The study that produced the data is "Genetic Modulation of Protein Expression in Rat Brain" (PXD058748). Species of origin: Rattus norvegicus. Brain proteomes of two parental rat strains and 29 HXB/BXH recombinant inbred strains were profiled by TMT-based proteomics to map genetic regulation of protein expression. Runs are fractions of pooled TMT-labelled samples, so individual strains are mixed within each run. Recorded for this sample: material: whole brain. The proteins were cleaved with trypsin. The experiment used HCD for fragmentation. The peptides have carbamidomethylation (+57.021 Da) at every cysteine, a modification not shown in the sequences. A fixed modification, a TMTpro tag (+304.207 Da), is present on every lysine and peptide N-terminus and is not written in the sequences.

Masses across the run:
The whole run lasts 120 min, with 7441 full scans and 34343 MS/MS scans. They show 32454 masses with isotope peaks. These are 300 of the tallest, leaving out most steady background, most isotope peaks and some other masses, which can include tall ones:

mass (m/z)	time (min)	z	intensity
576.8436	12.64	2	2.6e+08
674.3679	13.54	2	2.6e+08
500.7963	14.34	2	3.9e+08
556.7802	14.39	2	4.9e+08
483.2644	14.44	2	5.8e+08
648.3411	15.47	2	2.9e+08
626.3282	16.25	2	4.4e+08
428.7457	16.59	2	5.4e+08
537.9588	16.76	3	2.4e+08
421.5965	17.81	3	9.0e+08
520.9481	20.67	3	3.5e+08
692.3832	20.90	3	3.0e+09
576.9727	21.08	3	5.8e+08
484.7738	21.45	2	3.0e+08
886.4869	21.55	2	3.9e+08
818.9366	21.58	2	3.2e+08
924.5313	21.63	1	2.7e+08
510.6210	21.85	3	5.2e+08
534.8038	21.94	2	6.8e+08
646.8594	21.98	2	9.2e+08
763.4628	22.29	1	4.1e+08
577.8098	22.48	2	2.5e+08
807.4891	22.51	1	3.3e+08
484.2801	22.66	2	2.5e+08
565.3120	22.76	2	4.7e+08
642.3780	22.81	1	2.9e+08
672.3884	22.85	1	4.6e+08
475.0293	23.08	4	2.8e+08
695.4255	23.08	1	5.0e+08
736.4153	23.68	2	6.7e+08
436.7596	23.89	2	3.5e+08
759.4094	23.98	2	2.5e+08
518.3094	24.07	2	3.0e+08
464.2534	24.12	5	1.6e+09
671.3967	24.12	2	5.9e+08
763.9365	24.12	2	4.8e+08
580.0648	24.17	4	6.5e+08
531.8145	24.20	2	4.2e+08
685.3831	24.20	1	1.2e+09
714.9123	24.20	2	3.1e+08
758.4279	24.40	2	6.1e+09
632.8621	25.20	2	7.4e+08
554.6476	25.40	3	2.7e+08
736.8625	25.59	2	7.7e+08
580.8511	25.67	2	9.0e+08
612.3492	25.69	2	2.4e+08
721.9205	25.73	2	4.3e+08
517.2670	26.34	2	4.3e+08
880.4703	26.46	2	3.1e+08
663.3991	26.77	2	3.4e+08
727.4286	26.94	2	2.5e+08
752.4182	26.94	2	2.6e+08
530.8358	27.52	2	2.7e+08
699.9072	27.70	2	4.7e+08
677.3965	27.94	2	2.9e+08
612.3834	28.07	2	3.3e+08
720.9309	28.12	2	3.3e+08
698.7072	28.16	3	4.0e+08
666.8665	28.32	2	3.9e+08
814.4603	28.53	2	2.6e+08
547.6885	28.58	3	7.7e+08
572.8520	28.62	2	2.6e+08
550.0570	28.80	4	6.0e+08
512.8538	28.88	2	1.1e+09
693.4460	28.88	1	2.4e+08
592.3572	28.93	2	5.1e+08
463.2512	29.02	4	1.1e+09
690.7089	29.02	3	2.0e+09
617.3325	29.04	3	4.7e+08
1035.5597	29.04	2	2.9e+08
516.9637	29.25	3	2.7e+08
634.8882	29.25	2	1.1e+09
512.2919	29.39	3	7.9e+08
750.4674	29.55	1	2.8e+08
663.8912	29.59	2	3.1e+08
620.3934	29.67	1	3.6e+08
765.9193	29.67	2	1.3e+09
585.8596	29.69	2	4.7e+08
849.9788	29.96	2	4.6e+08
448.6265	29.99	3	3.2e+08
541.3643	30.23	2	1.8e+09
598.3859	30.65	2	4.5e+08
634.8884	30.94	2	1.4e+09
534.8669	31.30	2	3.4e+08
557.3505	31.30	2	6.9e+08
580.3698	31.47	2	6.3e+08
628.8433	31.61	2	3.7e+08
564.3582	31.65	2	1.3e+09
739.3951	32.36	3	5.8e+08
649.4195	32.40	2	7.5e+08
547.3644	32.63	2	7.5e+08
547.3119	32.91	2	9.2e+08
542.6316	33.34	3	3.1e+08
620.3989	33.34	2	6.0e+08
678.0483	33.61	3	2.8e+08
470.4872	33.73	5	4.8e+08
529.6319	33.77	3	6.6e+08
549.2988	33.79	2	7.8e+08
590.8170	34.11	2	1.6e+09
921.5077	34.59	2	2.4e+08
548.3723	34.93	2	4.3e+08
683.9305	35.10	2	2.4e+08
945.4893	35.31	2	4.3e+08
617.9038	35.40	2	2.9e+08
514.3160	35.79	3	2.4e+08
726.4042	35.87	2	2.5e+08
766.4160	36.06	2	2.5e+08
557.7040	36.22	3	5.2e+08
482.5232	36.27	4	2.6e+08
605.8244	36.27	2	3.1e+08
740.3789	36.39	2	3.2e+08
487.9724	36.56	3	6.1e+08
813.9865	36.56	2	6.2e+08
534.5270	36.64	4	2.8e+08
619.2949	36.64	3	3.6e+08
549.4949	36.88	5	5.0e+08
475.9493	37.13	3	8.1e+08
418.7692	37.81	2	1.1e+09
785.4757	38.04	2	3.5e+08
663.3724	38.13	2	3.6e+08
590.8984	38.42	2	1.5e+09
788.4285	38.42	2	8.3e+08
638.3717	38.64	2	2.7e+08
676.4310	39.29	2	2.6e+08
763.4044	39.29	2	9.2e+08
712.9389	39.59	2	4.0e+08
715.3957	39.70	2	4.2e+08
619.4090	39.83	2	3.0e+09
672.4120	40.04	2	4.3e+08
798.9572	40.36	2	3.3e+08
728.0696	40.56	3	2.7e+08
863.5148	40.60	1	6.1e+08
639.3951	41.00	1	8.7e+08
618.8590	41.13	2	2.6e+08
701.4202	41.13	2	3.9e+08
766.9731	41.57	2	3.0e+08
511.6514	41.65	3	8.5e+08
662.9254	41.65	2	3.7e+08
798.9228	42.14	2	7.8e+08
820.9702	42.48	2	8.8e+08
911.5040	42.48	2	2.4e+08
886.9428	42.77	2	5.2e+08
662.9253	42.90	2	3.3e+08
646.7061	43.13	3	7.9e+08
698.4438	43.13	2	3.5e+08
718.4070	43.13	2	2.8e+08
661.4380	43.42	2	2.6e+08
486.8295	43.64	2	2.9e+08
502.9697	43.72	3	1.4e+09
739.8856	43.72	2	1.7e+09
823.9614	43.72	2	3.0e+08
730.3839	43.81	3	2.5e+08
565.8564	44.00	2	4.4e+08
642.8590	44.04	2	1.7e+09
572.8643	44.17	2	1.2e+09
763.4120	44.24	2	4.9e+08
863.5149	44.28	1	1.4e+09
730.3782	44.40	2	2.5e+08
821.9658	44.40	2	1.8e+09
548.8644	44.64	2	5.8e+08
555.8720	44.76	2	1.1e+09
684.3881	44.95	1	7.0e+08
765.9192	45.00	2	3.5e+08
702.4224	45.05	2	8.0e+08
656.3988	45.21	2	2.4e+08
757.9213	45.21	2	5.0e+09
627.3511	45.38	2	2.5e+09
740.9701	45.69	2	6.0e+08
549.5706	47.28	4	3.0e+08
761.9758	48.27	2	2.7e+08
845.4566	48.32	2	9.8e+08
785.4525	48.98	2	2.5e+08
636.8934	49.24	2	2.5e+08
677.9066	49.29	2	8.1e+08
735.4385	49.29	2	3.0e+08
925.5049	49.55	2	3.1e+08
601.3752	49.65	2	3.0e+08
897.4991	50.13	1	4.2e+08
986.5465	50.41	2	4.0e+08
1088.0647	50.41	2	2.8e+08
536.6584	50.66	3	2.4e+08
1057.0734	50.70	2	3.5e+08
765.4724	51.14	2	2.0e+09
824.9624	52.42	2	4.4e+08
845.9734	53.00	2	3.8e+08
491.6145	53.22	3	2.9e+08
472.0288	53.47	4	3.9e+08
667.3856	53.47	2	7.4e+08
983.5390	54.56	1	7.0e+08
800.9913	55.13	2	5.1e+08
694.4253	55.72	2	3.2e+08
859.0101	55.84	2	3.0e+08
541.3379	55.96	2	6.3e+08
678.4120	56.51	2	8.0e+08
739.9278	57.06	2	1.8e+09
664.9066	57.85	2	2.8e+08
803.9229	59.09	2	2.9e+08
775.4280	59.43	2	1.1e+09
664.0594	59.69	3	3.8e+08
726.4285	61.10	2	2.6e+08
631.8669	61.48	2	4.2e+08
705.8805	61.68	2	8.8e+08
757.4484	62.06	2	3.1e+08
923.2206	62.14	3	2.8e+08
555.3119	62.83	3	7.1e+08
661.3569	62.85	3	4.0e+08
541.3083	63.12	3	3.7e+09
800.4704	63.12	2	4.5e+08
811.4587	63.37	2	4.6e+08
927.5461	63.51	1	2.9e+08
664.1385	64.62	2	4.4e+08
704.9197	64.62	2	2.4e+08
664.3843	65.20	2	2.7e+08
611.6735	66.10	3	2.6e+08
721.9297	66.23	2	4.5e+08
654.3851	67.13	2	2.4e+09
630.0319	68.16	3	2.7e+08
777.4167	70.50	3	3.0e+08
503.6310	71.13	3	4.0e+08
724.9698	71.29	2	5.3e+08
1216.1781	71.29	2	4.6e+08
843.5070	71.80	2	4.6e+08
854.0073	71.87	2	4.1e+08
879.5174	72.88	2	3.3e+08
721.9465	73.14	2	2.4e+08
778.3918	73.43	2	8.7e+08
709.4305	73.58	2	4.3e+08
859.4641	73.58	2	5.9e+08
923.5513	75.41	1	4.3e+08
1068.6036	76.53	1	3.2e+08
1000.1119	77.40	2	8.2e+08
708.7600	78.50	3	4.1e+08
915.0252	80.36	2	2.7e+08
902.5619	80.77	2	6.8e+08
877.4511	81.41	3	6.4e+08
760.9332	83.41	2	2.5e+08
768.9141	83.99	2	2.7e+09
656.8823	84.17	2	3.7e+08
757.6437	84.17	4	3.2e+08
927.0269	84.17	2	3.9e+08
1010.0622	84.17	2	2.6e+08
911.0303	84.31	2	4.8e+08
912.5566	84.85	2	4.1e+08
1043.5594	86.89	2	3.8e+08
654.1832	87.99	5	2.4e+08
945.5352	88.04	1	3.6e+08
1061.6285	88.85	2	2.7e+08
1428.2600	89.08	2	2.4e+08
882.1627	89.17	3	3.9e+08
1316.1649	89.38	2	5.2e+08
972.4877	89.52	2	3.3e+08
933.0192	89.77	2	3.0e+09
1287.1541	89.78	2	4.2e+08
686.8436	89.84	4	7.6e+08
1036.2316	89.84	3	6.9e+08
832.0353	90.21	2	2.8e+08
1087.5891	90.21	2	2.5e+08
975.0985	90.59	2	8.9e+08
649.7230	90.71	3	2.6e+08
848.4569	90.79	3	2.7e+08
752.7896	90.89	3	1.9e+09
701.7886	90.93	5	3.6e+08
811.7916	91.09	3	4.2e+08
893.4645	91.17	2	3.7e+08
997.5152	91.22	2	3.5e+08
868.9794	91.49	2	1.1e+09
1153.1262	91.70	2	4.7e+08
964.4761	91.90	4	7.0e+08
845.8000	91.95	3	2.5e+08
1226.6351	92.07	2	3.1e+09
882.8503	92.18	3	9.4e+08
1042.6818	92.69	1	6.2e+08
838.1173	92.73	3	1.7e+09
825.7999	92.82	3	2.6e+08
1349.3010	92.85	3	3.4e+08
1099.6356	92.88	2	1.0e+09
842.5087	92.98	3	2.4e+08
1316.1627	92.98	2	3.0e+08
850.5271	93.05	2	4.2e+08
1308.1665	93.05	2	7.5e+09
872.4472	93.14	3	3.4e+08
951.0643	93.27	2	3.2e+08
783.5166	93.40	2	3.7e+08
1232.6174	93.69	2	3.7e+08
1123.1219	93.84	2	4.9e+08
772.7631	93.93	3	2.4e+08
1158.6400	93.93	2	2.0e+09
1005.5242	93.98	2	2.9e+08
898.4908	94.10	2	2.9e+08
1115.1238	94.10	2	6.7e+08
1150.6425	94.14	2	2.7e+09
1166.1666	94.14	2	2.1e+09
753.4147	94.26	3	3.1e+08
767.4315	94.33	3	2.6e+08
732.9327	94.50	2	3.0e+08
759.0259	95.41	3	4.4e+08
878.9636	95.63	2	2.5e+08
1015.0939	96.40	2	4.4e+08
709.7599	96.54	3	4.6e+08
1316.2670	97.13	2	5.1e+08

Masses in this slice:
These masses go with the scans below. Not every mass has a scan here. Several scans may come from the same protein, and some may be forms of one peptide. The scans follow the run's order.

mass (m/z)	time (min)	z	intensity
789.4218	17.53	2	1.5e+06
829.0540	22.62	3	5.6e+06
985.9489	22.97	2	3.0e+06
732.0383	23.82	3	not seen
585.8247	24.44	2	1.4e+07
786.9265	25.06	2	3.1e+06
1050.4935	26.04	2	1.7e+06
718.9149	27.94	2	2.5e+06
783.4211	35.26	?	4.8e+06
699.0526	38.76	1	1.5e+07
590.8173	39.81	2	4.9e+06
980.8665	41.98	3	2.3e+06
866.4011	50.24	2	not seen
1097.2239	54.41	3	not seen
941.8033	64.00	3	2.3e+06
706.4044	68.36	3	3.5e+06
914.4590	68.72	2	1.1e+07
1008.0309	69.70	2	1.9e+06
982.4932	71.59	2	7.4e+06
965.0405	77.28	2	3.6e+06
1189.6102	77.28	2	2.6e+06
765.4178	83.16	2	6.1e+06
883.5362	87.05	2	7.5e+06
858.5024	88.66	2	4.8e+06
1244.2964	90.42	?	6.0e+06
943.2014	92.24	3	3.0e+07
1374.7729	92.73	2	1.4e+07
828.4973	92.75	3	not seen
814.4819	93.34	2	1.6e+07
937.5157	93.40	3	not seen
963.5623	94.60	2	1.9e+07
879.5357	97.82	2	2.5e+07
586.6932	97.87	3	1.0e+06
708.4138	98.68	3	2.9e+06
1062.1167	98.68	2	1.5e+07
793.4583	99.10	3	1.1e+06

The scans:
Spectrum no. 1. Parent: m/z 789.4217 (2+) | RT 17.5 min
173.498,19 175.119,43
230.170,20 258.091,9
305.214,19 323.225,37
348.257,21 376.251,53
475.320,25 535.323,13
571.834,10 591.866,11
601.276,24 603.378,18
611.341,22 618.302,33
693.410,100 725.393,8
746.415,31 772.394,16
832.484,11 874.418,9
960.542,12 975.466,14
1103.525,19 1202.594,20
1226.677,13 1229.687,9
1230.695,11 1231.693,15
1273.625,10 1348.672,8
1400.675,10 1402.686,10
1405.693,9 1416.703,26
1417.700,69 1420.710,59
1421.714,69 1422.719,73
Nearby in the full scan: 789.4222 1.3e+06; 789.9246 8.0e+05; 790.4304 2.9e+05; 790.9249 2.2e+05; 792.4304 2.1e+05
Marked peaks: 376.25 (b1), 175.12 (y1), 618.30 (y5), 475.32 (b2), 601.28 (y5-NH3), 348.26 (a1), 1202.59 (y10), 1103.53 (y9), 305.21 (cleaved tag), 603.38 (b3), 975.47 (y8), 960.54 (b6), 832.48 (b5), 874.42 (y7)
Putative peptide: AVQTQQPCSVR
Est. probability: 99%

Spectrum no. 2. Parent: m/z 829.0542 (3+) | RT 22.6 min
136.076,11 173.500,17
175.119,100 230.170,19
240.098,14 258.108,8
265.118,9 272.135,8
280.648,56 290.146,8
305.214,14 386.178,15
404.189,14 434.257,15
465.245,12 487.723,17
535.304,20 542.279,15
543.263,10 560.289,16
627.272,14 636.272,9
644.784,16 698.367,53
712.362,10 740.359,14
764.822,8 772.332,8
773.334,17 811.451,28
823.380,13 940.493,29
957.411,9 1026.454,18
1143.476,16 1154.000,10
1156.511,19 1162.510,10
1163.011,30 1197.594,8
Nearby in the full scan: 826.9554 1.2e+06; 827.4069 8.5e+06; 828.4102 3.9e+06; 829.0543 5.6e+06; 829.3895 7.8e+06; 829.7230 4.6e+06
Marked peaks: 175.12 (y1), 280.65 (y4 2+), 698.37 (b3), 940.49 (b5), 811.45 (b4), 535.30 (b2), 1026.45 (y17 2+), 487.72 (y8 2+), 773.33 (y13 2+), 1143.48 (y10-NH3), 644.78 (y11 2+), 560.29 (y4), 386.18 (y3-H2O), 434.26 (b1), 542.28 (y4-H2O), 305.21 (cleaved tag), 404.19 (y3), 240.10 (int. EQ-H2O), 823.38 (precursor-NH3 3+), 136.08 (immonium Y), 543.26 (y4-NH3), 957.41 (y8-NH3), 265.12 (int. TY), 636.27 (y11-NH3 2+), 258.11 (int. EQ), 764.82 (y13-NH3 2+), 290.15 (y2), 772.33 (y6-NH3), 1197.59 (b7), 272.14 (y2-H2O)
Putative peptide: ETYIEQEQGENANDRNDR
Est. probability: 99%

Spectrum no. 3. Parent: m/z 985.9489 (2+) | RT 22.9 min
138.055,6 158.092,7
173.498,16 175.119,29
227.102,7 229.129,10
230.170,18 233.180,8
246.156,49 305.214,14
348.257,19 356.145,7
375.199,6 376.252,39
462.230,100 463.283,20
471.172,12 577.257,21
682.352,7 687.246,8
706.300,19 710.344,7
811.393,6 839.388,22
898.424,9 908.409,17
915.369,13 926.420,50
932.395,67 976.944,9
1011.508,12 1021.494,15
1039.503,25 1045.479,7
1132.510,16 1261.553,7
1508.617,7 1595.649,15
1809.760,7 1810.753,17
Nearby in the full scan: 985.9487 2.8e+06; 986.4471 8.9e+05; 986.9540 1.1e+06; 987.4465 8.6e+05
Marked peaks: 462.23 (y4), 932.40 (y8), 926.42 (b6), 246.16 (y2), 376.25 (b1), 175.12 (y1), 1039.50 (b7), 839.39 (b5), 577.26 (y5), 463.28 (b2), 348.26 (a1), 706.30 (y6), 908.41 (b6-H2O), 1132.51 (y10), 1021.49 (b7-H2O), 1595.65 (y14), 305.21 (cleaved tag), 915.37 (y8-NH3), 471.17 (int. PEED), 1011.51 (a7), 229.13 (y2-NH3), 976.94 (precursor-H2O 2+), 898.42 (a6), 687.25 (int. PEEDSE), 710.34 (b4), 356.15 (int. PEE), 227.10 (int. PE), 158.09 (y1-NH3), 1045.48 (y9), 1261.55 (y11), 1508.62 (y13), 682.35 (a4), 811.39 (a5), 375.20 (y3)
Putative peptide: ASSCESIPEEDSEAR
Est. probability: 99%

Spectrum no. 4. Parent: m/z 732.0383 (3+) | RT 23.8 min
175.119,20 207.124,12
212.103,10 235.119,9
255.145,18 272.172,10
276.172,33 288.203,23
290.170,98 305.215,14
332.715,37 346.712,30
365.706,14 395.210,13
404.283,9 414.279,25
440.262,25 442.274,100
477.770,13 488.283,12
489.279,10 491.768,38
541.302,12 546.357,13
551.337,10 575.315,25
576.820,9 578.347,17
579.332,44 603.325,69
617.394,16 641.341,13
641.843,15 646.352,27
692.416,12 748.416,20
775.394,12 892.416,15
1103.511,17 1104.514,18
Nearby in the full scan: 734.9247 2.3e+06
Marked peaks: 442.27 (b1), 290.17 (b2 2+), 603.33 (y5), 579.33 (b2), 346.71 (b3 2+), 440.26 (y4), 414.28 (a1), 175.12 (y1), 1104.51 (y10 isotope), 255.15 (y2-NH3), 1103.51 (y10), 892.42 (y8), 305.22 (cleaved tag), 692.42 (b3), 489.28 (b6 2+), 551.34 (a2), 212.10 (int. NP), 272.17 (y2)
Putative peptide: HHIIGDNPNSSDYPAPR
Est. probability: 99%

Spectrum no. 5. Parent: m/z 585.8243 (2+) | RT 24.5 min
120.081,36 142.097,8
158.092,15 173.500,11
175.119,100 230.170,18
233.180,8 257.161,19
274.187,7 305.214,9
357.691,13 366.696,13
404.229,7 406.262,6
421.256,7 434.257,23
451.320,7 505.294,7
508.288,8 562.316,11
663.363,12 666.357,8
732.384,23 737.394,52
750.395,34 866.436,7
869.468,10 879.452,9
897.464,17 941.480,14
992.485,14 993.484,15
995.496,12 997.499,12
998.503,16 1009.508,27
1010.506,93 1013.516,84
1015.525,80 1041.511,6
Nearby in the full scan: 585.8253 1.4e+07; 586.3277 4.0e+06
Marked peaks: 175.12 (y1), 737.39 (y7), 120.08 (immonium F), 750.40 (b5), 434.26 (b1), 732.38 (b5-H2O), 257.16 (y2-NH3), 897.46 (b6), 158.09 (y1-NH3), 663.36 (b4), 562.32 (b3), 869.47 (a6), 305.21 (cleaved tag), 879.45 (b6-H2O), 508.29 (y4), 666.36 (y6), 421.26 (y3), 505.29 (b2), 404.23 (y3-NH3), 274.19 (y2), 406.26 (a1)
Putative peptide: EAGTSFVR
Est. probability: 99%

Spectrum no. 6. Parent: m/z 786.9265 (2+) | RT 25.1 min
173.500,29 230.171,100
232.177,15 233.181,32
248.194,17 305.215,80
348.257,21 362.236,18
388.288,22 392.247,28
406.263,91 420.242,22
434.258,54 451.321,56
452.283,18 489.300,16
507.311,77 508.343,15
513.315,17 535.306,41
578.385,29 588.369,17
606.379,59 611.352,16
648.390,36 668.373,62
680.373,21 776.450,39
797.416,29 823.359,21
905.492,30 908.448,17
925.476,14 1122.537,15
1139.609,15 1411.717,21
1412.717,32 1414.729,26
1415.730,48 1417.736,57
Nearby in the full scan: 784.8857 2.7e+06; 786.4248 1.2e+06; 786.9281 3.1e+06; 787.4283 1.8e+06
Marked peaks: 406.26 (a1), 305.22 (cleaved tag), 507.31 (a2), 668.37 (y3), 451.32 (y1), 434.26 (b1), 535.31 (b2), 776.45 (b4), 648.39 (b3), 905.49 (b5), 797.42 (y4), 908.45 (y5-NH3), 611.35 (y2), 1139.61 (y7), 1122.54 (b7), 925.48 (y5)
Putative peptide: ETLQEGCK
Est. probability: 90%

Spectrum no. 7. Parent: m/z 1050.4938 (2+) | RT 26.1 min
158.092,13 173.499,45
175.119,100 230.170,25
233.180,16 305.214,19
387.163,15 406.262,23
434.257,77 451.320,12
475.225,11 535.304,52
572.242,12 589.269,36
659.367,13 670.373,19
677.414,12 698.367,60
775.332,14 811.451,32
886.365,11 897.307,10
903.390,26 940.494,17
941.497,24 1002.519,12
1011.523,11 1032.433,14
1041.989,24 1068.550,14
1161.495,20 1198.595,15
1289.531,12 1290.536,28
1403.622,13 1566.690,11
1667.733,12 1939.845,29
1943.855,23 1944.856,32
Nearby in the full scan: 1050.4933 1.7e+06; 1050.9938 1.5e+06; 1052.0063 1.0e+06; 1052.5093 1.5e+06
Relative to scan 2, the neutral mass is about 385.17 Da lighter. Recurring here: scan 2's b1, b2, b3, b4, b5 and y1.
Marked peaks: 175.12 (y1), 434.26 (b1), 698.37 (b3), 535.30 (b2), 589.27 (y5), 811.45 (b4), 903.39 (y8), 1041.99 (precursor-NH3 2+), 406.26 (a1), 305.21 (cleaved tag), 670.37 (a3), 940.49 (b5), 387.16 (y3-NH3), 1068.55 (b6), 1032.43 (y9), 775.33 (y7), 158.09 (y1-NH3), 572.24 (y5-NH3), 1289.53 (y11), 475.23 (y4), 886.37 (y8-NH3)
Putative peptide: ETYIEQEQGENANDR
Est. probability: 99%

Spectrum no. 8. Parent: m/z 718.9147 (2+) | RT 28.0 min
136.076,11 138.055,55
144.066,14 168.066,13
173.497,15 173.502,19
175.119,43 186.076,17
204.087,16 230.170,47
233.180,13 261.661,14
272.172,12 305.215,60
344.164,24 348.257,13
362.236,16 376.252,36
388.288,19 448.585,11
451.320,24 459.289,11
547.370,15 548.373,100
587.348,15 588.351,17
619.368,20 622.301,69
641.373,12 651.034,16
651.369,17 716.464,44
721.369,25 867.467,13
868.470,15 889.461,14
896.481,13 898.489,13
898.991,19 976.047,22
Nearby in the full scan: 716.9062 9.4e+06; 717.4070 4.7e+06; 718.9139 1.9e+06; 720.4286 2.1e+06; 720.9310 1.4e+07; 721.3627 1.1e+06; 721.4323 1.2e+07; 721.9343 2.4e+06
Marked peaks: 548.37 (y2), 622.30 (b3), 305.22 (cleaved tag), 716.46 (y4), 721.37 (b4), 451.32 (y1), 889.46 (b6)
Putative peptide: SDDVPAPK
Est. probability: 95%

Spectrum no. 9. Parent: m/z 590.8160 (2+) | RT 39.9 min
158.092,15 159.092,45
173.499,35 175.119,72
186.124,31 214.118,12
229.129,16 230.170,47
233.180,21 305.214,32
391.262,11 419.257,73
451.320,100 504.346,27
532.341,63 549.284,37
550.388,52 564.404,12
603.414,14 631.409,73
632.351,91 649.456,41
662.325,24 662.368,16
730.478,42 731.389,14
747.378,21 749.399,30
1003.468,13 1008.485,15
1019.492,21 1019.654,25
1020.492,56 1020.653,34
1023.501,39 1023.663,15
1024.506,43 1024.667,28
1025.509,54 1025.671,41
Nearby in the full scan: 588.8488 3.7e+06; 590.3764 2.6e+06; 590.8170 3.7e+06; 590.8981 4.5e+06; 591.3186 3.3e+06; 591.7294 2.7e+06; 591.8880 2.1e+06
Marked peaks: 632.35 (y5), 175.12 (y1), 159.09 (immonium W), 549.28 (b2), 305.21 (cleaved tag), 749.40 (b4), 747.38 (y6), 229.13 (y2-NH3), 662.37 (b3), 158.09 (y1-NH3), 731.39 (b4-H2O)
Putative peptide: EDLSWAR
Est. probability: 99%

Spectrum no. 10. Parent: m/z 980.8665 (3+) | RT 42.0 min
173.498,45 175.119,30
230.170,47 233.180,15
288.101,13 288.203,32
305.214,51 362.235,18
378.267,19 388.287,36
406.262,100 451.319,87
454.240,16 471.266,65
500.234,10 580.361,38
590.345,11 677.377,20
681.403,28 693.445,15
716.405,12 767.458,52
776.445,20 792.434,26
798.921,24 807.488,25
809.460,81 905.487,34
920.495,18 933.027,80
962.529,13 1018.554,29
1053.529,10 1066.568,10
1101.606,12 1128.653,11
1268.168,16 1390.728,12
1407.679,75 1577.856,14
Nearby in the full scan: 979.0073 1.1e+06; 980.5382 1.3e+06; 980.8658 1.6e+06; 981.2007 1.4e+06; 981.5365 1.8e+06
Marked peaks: 406.26 (b1), 809.46 (y7), 1407.68 (y12), 471.27 (y4), 767.46 (b9 2+), 305.21 (cleaved tag), 905.49 (b6), 175.12 (y1), 1018.55 (y15 2+), 681.40 (y6), 792.43 (y7-NH3), 776.45 (b5), 677.38 (b4), 378.27 (a1), 920.50 (y13 2+), 1268.17 (y20 2+), 454.24 (y4-NH3), 1101.61 (b8), 590.35 (b3), 500.23 (int. PSSVE), 1066.57 (b14 2+), 1053.53 (y9)
Putative peptide: TPSSVEPVKPQEEDQPIPAQR
Est. probability: 99%

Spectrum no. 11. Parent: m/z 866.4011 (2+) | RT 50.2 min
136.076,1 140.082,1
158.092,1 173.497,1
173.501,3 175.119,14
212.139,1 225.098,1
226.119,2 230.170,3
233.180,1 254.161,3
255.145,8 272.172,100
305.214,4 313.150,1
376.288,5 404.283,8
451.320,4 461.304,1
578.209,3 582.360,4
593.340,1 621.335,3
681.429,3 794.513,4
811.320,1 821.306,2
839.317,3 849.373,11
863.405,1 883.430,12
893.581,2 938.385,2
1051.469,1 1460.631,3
Marked peaks: 272.17 (y2), 175.12 (y1), 883.43 (b5), 849.37 (y7), 404.28 (b1), 255.15 (y2-NH3), 376.29 (a1), 305.21 (cleaved tag), 254.16 (y2-H2O), 1460.63 (b10), 621.34 (b3), 578.21 (int. PYSDD), 461.30 (b2), 158.09 (y1-NH3), 136.08 (immonium Y), 593.34 (a3)
Putative peptide: VGCFDPYSDDPR
Est. probability: 99%

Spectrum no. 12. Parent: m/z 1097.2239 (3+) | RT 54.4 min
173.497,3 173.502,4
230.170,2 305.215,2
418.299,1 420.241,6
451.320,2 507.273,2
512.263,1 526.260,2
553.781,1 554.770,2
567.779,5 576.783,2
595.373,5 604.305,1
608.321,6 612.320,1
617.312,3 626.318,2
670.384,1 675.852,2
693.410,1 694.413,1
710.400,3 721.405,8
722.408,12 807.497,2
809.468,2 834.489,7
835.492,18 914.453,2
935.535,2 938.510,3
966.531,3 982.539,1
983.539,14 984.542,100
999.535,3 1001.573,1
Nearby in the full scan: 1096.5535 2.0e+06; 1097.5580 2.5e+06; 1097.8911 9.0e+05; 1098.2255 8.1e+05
Marked peaks: 567.78 (b7-H2O 2+), 595.37 (y3), 617.31 (b8-H2O 2+), 710.40 (y4), 938.51 (y6), 576.78 (b7 2+), 526.26 (b6 2+), 914.45 (b5), 675.85 (b9 2+), 626.32 (b8 2+), 809.47 (y5), 451.32 (y1), 305.22 (cleaved tag), 418.30 (b1), 670.38 (b3)
Putative peptide: LHDEDHTVVASNNGPTFNVEVDGSK
Est. probability: 99%

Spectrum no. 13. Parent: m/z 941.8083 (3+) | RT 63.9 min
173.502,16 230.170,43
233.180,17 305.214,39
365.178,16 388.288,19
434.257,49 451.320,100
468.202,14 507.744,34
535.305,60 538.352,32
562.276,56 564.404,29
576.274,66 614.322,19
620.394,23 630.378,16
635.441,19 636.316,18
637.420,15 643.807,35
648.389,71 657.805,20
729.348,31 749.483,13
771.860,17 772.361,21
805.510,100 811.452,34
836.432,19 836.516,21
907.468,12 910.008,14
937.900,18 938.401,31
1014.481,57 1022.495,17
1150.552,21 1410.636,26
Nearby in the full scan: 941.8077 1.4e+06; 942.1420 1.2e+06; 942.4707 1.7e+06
Marked peaks: 805.51 (y5), 451.32 (y1), 305.21 (cleaved tag), 538.35 (y2), 1410.64 (b10), 620.39 (y3-NH3), 1150.55 (b8), 836.43 (b5), 636.32 (b3), 1022.50 (b7), 637.42 (y3), 907.47 (b6)
Putative peptide: SEDSLADQMEPTCHLPAVSK
Est. probability: 99%
Likely also present: GHDDLGDHYLDCGDLSNALK/3 at m/z 941.80, with 564.40 (y2), 614.32 (b3), 635.44 (y3), 729.35 (b4), 749.48 (y4), 836.52 (y5), 1014.48 (b7)

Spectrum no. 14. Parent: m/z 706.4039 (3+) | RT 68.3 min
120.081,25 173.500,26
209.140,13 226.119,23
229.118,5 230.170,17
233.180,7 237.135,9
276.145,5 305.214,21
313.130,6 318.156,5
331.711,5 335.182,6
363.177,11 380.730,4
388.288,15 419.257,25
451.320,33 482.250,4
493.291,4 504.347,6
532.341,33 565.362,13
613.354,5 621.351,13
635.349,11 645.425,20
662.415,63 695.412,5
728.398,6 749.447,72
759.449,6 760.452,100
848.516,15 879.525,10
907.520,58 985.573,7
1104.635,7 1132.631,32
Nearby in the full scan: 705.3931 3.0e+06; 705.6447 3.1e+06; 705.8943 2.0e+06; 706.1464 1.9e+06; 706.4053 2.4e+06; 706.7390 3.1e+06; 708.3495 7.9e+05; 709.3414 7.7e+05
Marked peaks: 760.45 (b4), 749.45 (y4), 662.42 (y3), 907.52 (b5), 532.34 (b2), 451.32 (y1), 1132.63 (b7), 419.26 (b1), 120.08 (immonium F), 226.12 (int. PQ), 305.21 (cleaved tag), 645.43 (b3), 848.52 (y5), 565.36 (y2), 209.14 (int. HV-CO), 363.18 (int. PQH), 635.35 (b8 2+), 879.53 (a5), 237.14 (int. HV), 1104.64 (a7), 985.57 (y6), 504.35 (a2), 728.40 (b10 2+), 331.71 (y3 2+), 229.12 (int. LD), 493.29 (y6 2+)
Putative peptide: NILDFPQHVSPNK
Est. probability: 99%

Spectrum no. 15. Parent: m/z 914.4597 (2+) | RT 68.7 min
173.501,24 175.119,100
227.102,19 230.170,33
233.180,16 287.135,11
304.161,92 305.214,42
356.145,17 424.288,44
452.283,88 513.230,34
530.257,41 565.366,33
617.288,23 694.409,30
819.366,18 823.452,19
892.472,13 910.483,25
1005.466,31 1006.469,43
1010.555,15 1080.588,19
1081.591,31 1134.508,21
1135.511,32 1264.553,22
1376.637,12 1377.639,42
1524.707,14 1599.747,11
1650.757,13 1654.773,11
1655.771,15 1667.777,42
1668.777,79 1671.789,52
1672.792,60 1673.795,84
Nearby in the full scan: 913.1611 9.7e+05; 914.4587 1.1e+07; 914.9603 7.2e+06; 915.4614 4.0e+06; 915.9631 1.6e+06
Marked peaks: 175.12 (y1), 304.16 (y2), 452.28 (b1), 424.29 (a1), 305.21 (cleaved tag), 530.26 (y4), 513.23 (y4-NH3), 565.37 (b2), 1005.47 (y9), 694.41 (b3), 910.48 (b5), 617.29 (y5), 1134.51 (y10), 227.10 (int. PE), 823.45 (b4), 1080.59 (b7), 819.37 (y7), 356.15 (int. PEE), 892.47 (b5-H2O), 1376.64 (y12), 287.14 (y2-NH3)
Putative peptide: FLEESVAMSPEER
Est. probability: 99%

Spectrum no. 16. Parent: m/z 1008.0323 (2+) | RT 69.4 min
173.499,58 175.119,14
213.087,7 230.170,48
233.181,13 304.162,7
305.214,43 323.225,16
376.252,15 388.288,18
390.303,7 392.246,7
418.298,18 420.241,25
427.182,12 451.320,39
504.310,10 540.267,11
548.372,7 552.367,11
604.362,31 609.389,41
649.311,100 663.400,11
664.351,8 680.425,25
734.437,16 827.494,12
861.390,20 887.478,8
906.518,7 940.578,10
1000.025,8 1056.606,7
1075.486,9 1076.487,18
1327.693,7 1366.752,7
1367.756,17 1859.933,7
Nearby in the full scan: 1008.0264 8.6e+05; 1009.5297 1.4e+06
Marked peaks: 649.31 (b3), 305.21 (cleaved tag), 609.39 (y3), 451.32 (y1), 680.43 (y4), 420.24 (b1), 861.39 (b5), 427.18 (int. DPDV), 827.49 (y5), 663.40 (y4-NH3), 552.37 (y2), 540.27 (int. PDVDL), 940.58 (y6), 1075.49 (b7), 392.25 (a1), 1366.75 (y10), 213.09 (int. DP)
Putative peptide: DNDPDVDLFAGTK
Est. probability: 99%

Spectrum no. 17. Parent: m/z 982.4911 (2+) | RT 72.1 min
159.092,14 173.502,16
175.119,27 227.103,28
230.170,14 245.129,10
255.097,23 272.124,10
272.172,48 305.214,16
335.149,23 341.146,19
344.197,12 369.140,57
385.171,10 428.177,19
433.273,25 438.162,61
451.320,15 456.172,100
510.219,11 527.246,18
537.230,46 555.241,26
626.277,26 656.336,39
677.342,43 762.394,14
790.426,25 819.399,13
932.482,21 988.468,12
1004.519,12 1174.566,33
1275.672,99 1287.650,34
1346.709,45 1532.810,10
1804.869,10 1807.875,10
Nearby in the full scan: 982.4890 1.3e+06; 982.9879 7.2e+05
Marked peaks: 677.34 (b3), 1287.65 (y11), 1174.57 (y10), 175.12 (y1), 433.27 (b1), 790.43 (b4), 335.15 (y2), 305.21 (cleaved tag), 159.09 (immonium W)
Putative peptide: QEDIPISGWAVECR
Est. probability: 90%

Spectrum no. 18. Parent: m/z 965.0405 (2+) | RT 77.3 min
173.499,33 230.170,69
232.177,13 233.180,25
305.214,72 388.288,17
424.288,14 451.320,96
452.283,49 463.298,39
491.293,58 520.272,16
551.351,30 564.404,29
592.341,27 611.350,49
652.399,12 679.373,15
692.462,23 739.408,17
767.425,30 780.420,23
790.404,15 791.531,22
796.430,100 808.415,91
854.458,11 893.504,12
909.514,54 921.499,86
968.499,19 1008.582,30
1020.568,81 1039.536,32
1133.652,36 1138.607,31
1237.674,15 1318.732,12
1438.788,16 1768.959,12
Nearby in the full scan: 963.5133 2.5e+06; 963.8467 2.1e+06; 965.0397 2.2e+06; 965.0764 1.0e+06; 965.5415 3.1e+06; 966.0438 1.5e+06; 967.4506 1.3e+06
Marked peaks: 796.43 (y4), 451.32 (y1), 808.42 (b4), 921.50 (b5), 1020.57 (b6), 305.21 (cleaved tag), 491.29 (b1), 909.51 (y5), 611.35 (y2), 463.30 (a1), 1133.65 (b7), 1008.58 (y6), 592.34 (b2), 780.42 (a4), 739.41 (y3), 1438.79 (y10), 679.37 (b3), 790.40 (b4-H2O), 893.50 (a5), 1318.73 (b9)
Putative peptide: WTSEIVIGQCK
Est. probability: 99%
Likely also present: FVTDSNAVVQLK/2 at m/z 965.07, with 551.35 (b2), 564.40 (y2), 652.40 (b3), 692.46 (y3), 767.43 (b4), 791.53 (y4), 854.46 (b5), 968.50 (b6), 1039.54 (b7), 1138.61 (b8), 1237.67 (b9)

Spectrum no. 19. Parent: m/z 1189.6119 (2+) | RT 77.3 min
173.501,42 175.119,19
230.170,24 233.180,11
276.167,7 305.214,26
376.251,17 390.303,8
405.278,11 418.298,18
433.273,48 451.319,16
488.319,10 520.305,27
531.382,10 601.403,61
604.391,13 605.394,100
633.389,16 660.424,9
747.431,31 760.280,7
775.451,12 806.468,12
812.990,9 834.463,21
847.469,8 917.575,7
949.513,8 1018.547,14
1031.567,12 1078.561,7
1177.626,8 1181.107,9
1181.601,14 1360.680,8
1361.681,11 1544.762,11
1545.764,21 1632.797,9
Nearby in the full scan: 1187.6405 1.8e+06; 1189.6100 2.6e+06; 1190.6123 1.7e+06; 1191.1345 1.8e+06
Marked peaks: 605.39 (a3), 601.40 (y5), 433.27 (b1), 747.43 (b4), 520.31 (b2), 305.21 (cleaved tag), 834.46 (b5), 175.12 (y1), 633.39 (b3), 1181.60 (precursor-NH3 2+ isotope), 1018.55 (b7), 806.47 (a5), 405.28 (a1), 1544.76 (y14), 1361.68 (y12 isotope), 488.32 (y4), 1181.11 (precursor-NH3 2+), 847.47 (y7), 1360.68 (y12), 276.17 (y2)
Putative peptide: QSLNSPSPGETEMDLLVTR
Est. probability: 99%

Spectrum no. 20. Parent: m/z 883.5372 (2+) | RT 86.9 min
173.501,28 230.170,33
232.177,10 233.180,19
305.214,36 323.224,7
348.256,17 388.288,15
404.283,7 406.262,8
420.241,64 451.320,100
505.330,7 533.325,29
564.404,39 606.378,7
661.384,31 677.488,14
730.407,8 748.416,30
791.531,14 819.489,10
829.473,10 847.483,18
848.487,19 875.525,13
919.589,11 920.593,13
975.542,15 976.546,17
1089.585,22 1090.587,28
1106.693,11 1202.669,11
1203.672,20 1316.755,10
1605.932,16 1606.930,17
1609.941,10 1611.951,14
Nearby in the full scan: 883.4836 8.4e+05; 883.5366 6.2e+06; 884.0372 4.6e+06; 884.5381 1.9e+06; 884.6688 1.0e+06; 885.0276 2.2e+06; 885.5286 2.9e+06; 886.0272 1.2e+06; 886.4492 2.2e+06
Marked peaks: 451.32 (y1), 420.24 (b1), 564.40 (y2), 305.21 (cleaved tag), 661.38 (b3), 748.42 (b4), 533.33 (b2), 1090.59 (b7 isotope), 1089.59 (b7), 848.49 (b5 isotope), 847.48 (b5), 976.55 (b6 isotope), 975.54 (b6), 677.49 (y3), 791.53 (y4), 920.59 (y5 isotope), 919.59 (y5), 1202.67 (b8), 829.47 (b5-H2O), 819.49 (a5), 730.41 (b4-H2O), 505.33 (a2)
Putative peptide: DLQSVQNLLK
Est. probability: 99%

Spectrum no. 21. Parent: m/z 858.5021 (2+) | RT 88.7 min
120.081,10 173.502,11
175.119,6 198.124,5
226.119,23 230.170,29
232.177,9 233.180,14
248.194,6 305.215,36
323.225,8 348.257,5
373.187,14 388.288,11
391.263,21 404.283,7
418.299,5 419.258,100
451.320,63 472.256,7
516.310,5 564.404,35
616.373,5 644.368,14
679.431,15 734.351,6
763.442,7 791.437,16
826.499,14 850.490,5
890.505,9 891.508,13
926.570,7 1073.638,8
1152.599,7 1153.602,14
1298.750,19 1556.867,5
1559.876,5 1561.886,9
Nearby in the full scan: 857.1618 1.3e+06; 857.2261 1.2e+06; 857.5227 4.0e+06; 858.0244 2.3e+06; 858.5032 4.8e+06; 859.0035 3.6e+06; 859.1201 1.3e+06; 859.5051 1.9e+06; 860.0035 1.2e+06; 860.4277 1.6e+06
Marked peaks: 419.26 (b1), 451.32 (y1), 305.22 (cleaved tag), 564.40 (y2), 226.12 (int. PQ), 391.26 (a1), 791.44 (b4), 679.43 (y3), 373.19 (int. PQF), 644.37 (b3), 826.50 (y4), 120.08 (immonium F), 890.51 (b5), 1152.60 (b7), 472.26 (int. PQFV), 763.44 (a4), 734.35 (int. PQFVFD), 516.31 (b2), 198.12 (int. PQ-CO), 616.37 (a3)
Putative peptide: NPQFVFDIK
Est. probability: 99%

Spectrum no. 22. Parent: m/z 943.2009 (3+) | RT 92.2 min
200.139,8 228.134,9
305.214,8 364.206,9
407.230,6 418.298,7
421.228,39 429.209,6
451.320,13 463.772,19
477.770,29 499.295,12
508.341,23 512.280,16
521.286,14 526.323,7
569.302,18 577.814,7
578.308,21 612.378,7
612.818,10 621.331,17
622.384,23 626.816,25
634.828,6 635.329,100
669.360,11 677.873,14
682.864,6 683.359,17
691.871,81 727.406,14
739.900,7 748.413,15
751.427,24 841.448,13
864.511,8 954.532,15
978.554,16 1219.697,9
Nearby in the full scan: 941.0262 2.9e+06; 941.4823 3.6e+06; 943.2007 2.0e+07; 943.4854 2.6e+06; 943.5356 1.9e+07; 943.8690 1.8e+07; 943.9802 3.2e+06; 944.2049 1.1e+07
Marked peaks: 635.33 (b9 2+), 691.87 (b10 2+), 421.23 (b5 2+), 477.77 (b6 2+), 626.82 (b9-NH3 2+), 751.43 (y4), 508.34 (y2), 622.38 (y3), 578.31 (b8 2+), 569.30 (b8-H2O 2+), 683.36 (b10-NH3 2+), 512.28 (b7-H2O 2+), 978.55 (y6), 954.53 (b6), 748.41 (b11 2+), 727.41 (b4), 521.29 (b7 2+), 451.32 (y1), 841.45 (b5), 499.30 (b2), 1219.70 (y9), 364.21 (b4 2+), 228.13 (int. NI), 305.21 (cleaved tag), 864.51 (y5), 200.14 (int. NI-CO), 739.90 (b11-NH3 2+), 612.38 (b3), 429.21 (int. NISN), 682.86 (b10-H2O 2+)
Putative peptide: GHLDNISNNLLIGAINIENGK
Est. probability: 99%

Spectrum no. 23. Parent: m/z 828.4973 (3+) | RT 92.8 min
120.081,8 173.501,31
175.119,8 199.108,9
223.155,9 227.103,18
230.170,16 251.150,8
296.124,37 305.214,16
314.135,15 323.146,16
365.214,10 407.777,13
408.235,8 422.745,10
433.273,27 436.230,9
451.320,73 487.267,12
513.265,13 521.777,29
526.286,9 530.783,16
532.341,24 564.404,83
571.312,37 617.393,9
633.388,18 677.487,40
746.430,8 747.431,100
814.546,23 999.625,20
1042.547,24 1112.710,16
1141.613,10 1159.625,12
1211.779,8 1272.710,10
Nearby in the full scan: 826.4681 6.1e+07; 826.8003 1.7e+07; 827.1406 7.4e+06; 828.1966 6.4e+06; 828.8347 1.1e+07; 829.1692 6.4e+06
Marked peaks: 747.43 (b4), 564.40 (y2), 451.32 (y1), 677.49 (y3), 296.12 (int. PES-H2O), 433.27 (b1), 532.34 (b2), 1042.55 (b7-H2O), 814.55 (y4), 999.63 (y6), 227.10 (int. PE), 633.39 (b3), 305.21 (cleaved tag), 1112.71 (y7), 323.15 (int. GQH), 314.14 (int. PES), 407.78 (y4 2+), 1159.63 (b8), 1141.61 (b8-H2O), 1272.71 (b9), 436.23 (int. IGQH), 223.16 (int. HI-CO), 199.11 (int. PE-CO), 526.29 (int. PESVL), 251.15 (int. HI), 1211.78 (y8)
Putative peptide: QVTNPESVLVIGQHILK
Est. probability: 99%

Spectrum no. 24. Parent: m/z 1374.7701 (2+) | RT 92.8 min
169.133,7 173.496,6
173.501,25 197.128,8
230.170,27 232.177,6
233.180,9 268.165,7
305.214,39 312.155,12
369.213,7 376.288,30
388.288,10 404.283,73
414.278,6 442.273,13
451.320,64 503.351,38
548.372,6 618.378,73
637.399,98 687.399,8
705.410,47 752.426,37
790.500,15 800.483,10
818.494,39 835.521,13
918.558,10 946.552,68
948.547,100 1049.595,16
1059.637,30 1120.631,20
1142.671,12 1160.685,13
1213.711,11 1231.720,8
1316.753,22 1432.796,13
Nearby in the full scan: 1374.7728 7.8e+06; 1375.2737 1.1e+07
Marked peaks: 948.55 (y5), 637.40 (y2), 404.28 (b1), 618.38 (b3), 946.55 (b6), 451.32 (y1), 705.41 (b4), 305.21 (cleaved tag), 818.49 (b5), 503.35 (b2), 752.43 (y3), 376.29 (a1), 1059.64 (b7), 1316.75 (y9), 1120.63 (y7), 1049.60 (y6), 790.50 (a5), 1432.80 (b11), 1160.69 (b8), 1142.67 (b8-H2O), 312.16 (int. PVD), 1213.71 (b9-H2O), 800.48 (b5-H2O), 918.56 (a6), 1231.72 (b9), 687.40 (b4-H2O), 197.13 (int. PV), 268.17 (int. PVA), 169.13 (int. PV-CO), 369.21 (int. PVAT)
Putative peptide: VVDSLQLTASNPVATPVDWK
Est. probability: 99%

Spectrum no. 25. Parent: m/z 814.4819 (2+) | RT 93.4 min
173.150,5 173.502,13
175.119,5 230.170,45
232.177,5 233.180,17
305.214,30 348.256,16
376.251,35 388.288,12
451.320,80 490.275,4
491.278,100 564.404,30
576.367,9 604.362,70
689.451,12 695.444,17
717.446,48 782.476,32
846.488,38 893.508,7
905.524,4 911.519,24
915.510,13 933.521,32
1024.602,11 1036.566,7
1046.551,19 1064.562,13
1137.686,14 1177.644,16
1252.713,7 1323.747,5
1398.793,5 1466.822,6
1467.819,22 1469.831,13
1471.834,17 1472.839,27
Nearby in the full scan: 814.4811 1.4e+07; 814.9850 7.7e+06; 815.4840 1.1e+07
Marked peaks: 491.28 (b2), 451.32 (y1), 604.36 (b3), 717.45 (b4), 846.49 (b5), 376.25 (b1), 782.48 (y4), 305.21 (cleaved tag), 911.52 (y5), 348.26 (a1), 1177.64 (b8), 1137.69 (y7), 689.45 (a4), 1024.60 (y6), 576.37 (a3), 893.51 (y5-H2O), 1252.71 (y8)
Putative peptide: ADILEMTVK
Est. probability: 99%

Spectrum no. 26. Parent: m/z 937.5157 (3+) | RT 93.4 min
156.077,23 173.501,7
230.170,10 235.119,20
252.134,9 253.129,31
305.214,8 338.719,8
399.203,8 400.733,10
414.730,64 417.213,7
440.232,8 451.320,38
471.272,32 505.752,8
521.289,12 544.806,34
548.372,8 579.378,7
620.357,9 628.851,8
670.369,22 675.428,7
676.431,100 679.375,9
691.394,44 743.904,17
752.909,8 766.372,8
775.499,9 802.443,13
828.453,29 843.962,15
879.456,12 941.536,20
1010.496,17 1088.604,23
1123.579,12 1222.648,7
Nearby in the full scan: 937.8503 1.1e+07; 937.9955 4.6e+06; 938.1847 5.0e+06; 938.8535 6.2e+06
Marked peaks: 676.43 (y3), 414.73 (b5 2+), 691.39 (b4), 451.32 (y1), 544.81 (b7 2+), 471.27 (b6 2+), 828.45 (b5), 1088.60 (b7), 670.37 (b10-H2O 2+), 941.54 (b6), 743.90 (b11-H2O 2+), 843.96 (b13-H2O 2+), 802.44 (b12 2+), 521.29 (b2), 775.50 (y4), 679.38 (b10 2+), 620.36 (b3), 752.91 (b11 2+), 305.21 (cleaved tag), 628.85 (b9 2+), 338.72 (y3 2+), 579.38 (y2), 417.21 (int. FPAT)
Putative peptide: TDVAHIFPATFVTAEMVPQK
Est. probability: 99%

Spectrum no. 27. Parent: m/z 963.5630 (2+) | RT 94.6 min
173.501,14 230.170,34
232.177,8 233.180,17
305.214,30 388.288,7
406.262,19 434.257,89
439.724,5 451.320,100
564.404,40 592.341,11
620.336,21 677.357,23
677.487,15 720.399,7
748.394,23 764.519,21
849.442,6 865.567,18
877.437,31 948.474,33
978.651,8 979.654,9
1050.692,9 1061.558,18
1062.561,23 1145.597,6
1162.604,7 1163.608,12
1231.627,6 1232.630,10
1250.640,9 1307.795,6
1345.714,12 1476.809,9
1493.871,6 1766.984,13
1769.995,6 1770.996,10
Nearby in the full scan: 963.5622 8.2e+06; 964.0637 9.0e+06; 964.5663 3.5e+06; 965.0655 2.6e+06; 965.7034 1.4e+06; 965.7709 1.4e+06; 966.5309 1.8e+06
Marked peaks: 451.32 (y1), 434.26 (b1), 564.40 (y2), 948.47 (b6), 877.44 (b5), 305.21 (cleaved tag), 677.36 (b3), 748.39 (b4), 1062.56 (b7 isotope), 620.34 (b2), 764.52 (y4), 406.26 (a1), 865.57 (y5), 1061.56 (b7), 677.49 (y3), 592.34 (a2), 979.65 (y6 isotope), 978.65 (y6), 720.40 (a4), 1162.60 (b8), 1231.63 (b9-H2O), 849.44 (a5)
Putative peptide: EWGAEALTSLIK
Est. probability: 99%

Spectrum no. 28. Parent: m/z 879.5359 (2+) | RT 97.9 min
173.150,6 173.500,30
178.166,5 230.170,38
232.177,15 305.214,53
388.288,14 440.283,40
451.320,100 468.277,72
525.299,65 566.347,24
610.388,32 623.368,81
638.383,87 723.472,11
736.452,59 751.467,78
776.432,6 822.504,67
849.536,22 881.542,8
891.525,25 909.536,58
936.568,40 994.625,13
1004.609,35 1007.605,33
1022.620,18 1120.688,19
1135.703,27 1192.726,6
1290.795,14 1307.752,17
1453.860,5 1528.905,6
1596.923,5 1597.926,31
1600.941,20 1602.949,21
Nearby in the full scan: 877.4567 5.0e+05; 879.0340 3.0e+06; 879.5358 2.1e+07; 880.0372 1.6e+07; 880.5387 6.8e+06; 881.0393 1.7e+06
Marked peaks: 451.32 (y1), 638.38 (b3), 623.37 (y3), 751.47 (b4), 468.28 (b1), 822.50 (b5), 525.30 (b2), 736.45 (y4), 909.54 (b6), 305.21 (cleaved tag), 936.57 (y6), 440.28 (a1), 1004.61 (b7-H2O), 1007.61 (y7), 610.39 (a3), 1135.70 (b8), 891.53 (b6-H2O), 566.35 (y2), 849.54 (y5), 1120.69 (y8), 1022.62 (b7), 1307.75 (b10), 1290.80 (y10), 994.63 (a7), 723.47 (a4), 881.54 (a6), 1192.73 (b9)
Putative peptide: YGLLASILGDK
Est. probability: 99%

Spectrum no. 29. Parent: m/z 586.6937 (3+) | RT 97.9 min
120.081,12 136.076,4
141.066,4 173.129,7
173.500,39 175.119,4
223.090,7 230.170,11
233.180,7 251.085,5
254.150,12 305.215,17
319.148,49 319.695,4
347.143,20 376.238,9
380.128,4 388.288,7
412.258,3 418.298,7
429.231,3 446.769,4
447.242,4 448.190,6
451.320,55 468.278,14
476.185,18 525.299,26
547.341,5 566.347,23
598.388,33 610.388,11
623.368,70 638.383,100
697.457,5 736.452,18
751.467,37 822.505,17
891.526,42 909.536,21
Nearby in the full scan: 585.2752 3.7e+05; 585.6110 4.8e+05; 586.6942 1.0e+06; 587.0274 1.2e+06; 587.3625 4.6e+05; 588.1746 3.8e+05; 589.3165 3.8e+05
Same neutral mass as scan 28, at another charge and at about the same time. Recurring here: scan 28's b3, b4, b5, b6, y1, y2, y3 and y4.
Marked peaks: 638.38 (b3), 623.37 (y3), 451.32 (y1), 891.53 (b6-H2O), 751.47 (b4), 525.30 (b2), 566.35 (y2), 909.54 (b6), 736.45 (y4), 305.22 (cleaved tag), 822.51 (b5), 468.28 (b1), 610.39 (a3), 136.08 (immonium Y)
Putative peptide: YGLLASILGDK
Est. probability: 99%

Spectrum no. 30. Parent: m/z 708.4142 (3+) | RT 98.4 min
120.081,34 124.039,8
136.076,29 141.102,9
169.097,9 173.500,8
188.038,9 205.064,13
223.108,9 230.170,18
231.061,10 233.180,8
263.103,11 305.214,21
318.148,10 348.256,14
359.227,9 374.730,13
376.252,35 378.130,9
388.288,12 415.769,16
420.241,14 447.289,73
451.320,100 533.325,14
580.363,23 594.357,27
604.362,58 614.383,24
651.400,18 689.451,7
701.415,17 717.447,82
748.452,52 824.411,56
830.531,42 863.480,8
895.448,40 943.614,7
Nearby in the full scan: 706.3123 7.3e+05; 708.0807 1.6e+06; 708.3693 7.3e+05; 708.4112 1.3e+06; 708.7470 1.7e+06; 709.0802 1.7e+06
Marked peaks: 451.32 (y1), 717.45 (b4), 604.36 (b3), 748.45 (y4), 830.53 (b5), 580.36 (y2), 305.21 (cleaved tag), 651.40 (y3), 533.33 (b2), 420.24 (b1), 205.06 (int. GM(ox)), 374.73 (y4 2+), 318.15 (int. LGM(ox)), 169.10 (int. PA), 141.10 (int. PA-CO), 863.48 (y5), 689.45 (a4), 943.61 (b6)
Putative peptide: DLAILLGM(ox)LDPAEK
Est. probability: 99%

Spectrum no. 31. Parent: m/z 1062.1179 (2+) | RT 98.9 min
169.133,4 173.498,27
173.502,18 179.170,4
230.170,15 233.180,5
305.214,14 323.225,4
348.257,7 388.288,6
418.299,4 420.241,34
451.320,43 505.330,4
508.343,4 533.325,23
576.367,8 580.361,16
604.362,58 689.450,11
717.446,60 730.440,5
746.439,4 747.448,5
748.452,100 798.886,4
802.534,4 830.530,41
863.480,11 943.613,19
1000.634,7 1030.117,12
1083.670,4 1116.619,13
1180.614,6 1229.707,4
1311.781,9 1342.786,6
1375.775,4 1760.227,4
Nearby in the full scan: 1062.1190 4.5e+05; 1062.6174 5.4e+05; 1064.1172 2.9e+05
The same neutral mass as scan 30, in a different charge state and at about the same time. Recurring here: scan 30's b3, b4, b5, b6, y1, y2, y4 and y5.
Marked peaks: 748.45 (y4), 717.45 (b4), 604.36 (b3), 451.32 (y1), 830.53 (b5), 420.24 (b1), 533.33 (b2), 943.61 (b6), 580.36 (y2), 305.21 (cleaved tag), 1116.62 (y8-CH4SO), 1030.12 (precursor-CH4SO 2+), 863.48 (y5), 689.45 (a4), 1311.78 (b10-CH4SO), 576.37 (a3), 1000.63 (b7), 1342.79 (y10-CH4SO), 1180.61 (y8), 730.44 (y4-H2O), 505.33 (a2), 802.53 (a5), 1229.71 (y9-CH4SO), 1375.78 (b10), 1083.67 (b8-CH4SO)
Putative peptide: DLAILLGM(ox)LDPAEK
Est. probability: 99%

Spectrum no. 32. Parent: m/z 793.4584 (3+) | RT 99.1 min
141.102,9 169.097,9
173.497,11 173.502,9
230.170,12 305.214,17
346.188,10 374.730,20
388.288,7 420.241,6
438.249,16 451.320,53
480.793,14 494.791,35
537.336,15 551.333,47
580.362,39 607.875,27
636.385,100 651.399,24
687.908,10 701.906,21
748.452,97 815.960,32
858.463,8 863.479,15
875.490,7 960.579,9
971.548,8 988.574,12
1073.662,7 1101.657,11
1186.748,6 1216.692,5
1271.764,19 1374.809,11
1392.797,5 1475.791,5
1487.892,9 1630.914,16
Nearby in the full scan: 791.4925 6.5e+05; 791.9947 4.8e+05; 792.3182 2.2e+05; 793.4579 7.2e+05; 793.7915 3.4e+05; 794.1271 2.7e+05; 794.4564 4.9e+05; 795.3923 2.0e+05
Against scan 31, this peptide measures about 255.13 Da heavier. The peaks in common include that scan's b1, y1, y2, y4 and y5. Moved by the same mass: that scan's b10 to 1630.91 (b12 here).
Marked peaks: 636.39 (b9 2+), 748.45 (y4), 451.32 (y1), 551.33 (b7 2+), 580.36 (y2), 494.79 (b6 2+), 815.96 (b12 2+), 607.88 (b8 2+), 651.40 (y3), 701.91 (b10 2+), 374.73 (y4 2+), 1271.76 (b9), 305.21 (cleaved tag), 1630.91 (b12), 438.25 (b5 2+), 863.48 (y5), 988.57 (b6), 1101.66 (b7), 346.19 (b3 2+), 169.10 (int. PA), 141.10 (int. PA-CO), 960.58 (a6), 971.55 (b6-NH3), 858.46 (b5-NH3), 1073.66 (a7), 875.49 (b5), 420.24 (b1)
Putative peptide: DRDLAILLGMLDPAEK
Est. probability: 99%

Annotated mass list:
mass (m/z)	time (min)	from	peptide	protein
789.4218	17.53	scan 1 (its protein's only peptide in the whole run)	AVQTQQPCSVR	Wnk2 (rests on one peptide)
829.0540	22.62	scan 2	ETYIEQEQGENANDRNDR	Dis3
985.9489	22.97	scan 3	ASSCESIPEEDSEAR	Sphkap
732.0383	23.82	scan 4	HHIIGDNPNSSDYPAPR	Nbea
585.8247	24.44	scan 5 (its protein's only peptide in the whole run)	EAGTSFVR	Plcd3 (rests on one peptide)
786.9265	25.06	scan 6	ETLQEGCK	Ttc33
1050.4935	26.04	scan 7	ETYIEQEQGENANDR	Dis3
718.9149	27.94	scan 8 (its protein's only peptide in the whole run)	SDDVPAPK	Fn1 (rests on one peptide)
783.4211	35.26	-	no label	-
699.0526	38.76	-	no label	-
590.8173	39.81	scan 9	EDLSWAR	Ttc33
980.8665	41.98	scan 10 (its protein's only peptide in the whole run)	TPSSVEPVKPQEEDQPIPAQR	Nek4 (rests on one peptide)
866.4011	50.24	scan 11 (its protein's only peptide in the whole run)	VGCFDPYSDDPR	Llgl1 (rests on one peptide)
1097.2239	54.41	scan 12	LHDEDHTVVASNNGPTFNVEVDGSK	Pcca
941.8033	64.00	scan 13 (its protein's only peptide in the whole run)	SEDSLADQMEPTCHLPAVSK	Sipa1l1 (rests on one peptide)
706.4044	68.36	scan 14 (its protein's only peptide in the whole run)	NILDFPQHVSPNK	Thop1 (rests on one peptide)
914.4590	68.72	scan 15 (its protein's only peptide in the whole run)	FLEESVAMSPEER	Uchl3 (rests on one peptide)
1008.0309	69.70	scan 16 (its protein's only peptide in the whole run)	DNDPDVDLFAGTK	Washc2 (rests on one peptide)
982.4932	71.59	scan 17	QEDIPISGWAVECR	Pcca
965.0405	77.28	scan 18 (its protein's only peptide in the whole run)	WTSEIVIGQCK	Hrgl1 (rests on one peptide)
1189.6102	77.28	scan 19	QSLNSPSPGETEMDLLVTR	RIKEN cDNA D430041D05 gene like (A0A8I6GJS5)
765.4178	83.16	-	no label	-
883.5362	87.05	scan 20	DLQSVQNLLK	Spta1
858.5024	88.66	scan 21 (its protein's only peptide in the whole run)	NPQFVFDIK	Plxnc1 (rests on one peptide)
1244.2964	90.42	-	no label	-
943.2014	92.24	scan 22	GHLDNISNNLLIGAINIENGK	Aco2
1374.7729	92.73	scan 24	VVDSLQLTASNPVATPVDWK	Prdx6
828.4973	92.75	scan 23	QVTNPESVLVIGQHILK	Yars2
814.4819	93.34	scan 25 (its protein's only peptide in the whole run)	ADILEMTVK	Hes1 (rests on one peptide)
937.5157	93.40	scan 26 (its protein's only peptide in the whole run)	TDVAHIFPATFVTAEMVPQK	Heph (rests on one peptide)
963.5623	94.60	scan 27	EWGAEALTSLIK	Mon2
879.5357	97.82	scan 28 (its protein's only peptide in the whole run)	YGLLASILGDK	Ndufa10 (rests on one peptide)
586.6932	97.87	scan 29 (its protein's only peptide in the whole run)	YGLLASILGDK	Ndufa10 (rests on one peptide)
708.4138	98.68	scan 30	DLAILLGM(ox)LDPAEK	Prdx6
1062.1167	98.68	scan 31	DLAILLGM(ox)LDPAEK	Prdx6
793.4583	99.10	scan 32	DRDLAILLGMLDPAEK	Prdx6

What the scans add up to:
- Scans 2 and 7: 2 peptides of DIS3 homolog, exosome endoribonuclease and 3'-5' exoribonuclease (Dis3, F7EPZ4). These scans cover residues 199-216 of its 1026 residues.
- Scans 6 and 9: 2 peptides of Tetratricopeptide repeat domain 33 (Ttc33, A0ABK0LRU6). These scans cover residues 147-154 and 264-270 of its 360 residues.
- Scans 12 and 17: 2 peptides of Propionyl-CoA carboxylase alpha chain, mitochondrial (Pcca, P14882). These scans cover residues 395-408 and 574-598 of its 737 residues.
- Scans 24, 30, 31 and 32: 3 peptides of Peroxiredoxin-6 (Prdx6, O35244). These scans cover residues 107-122 and 163-182 of its 224 residues.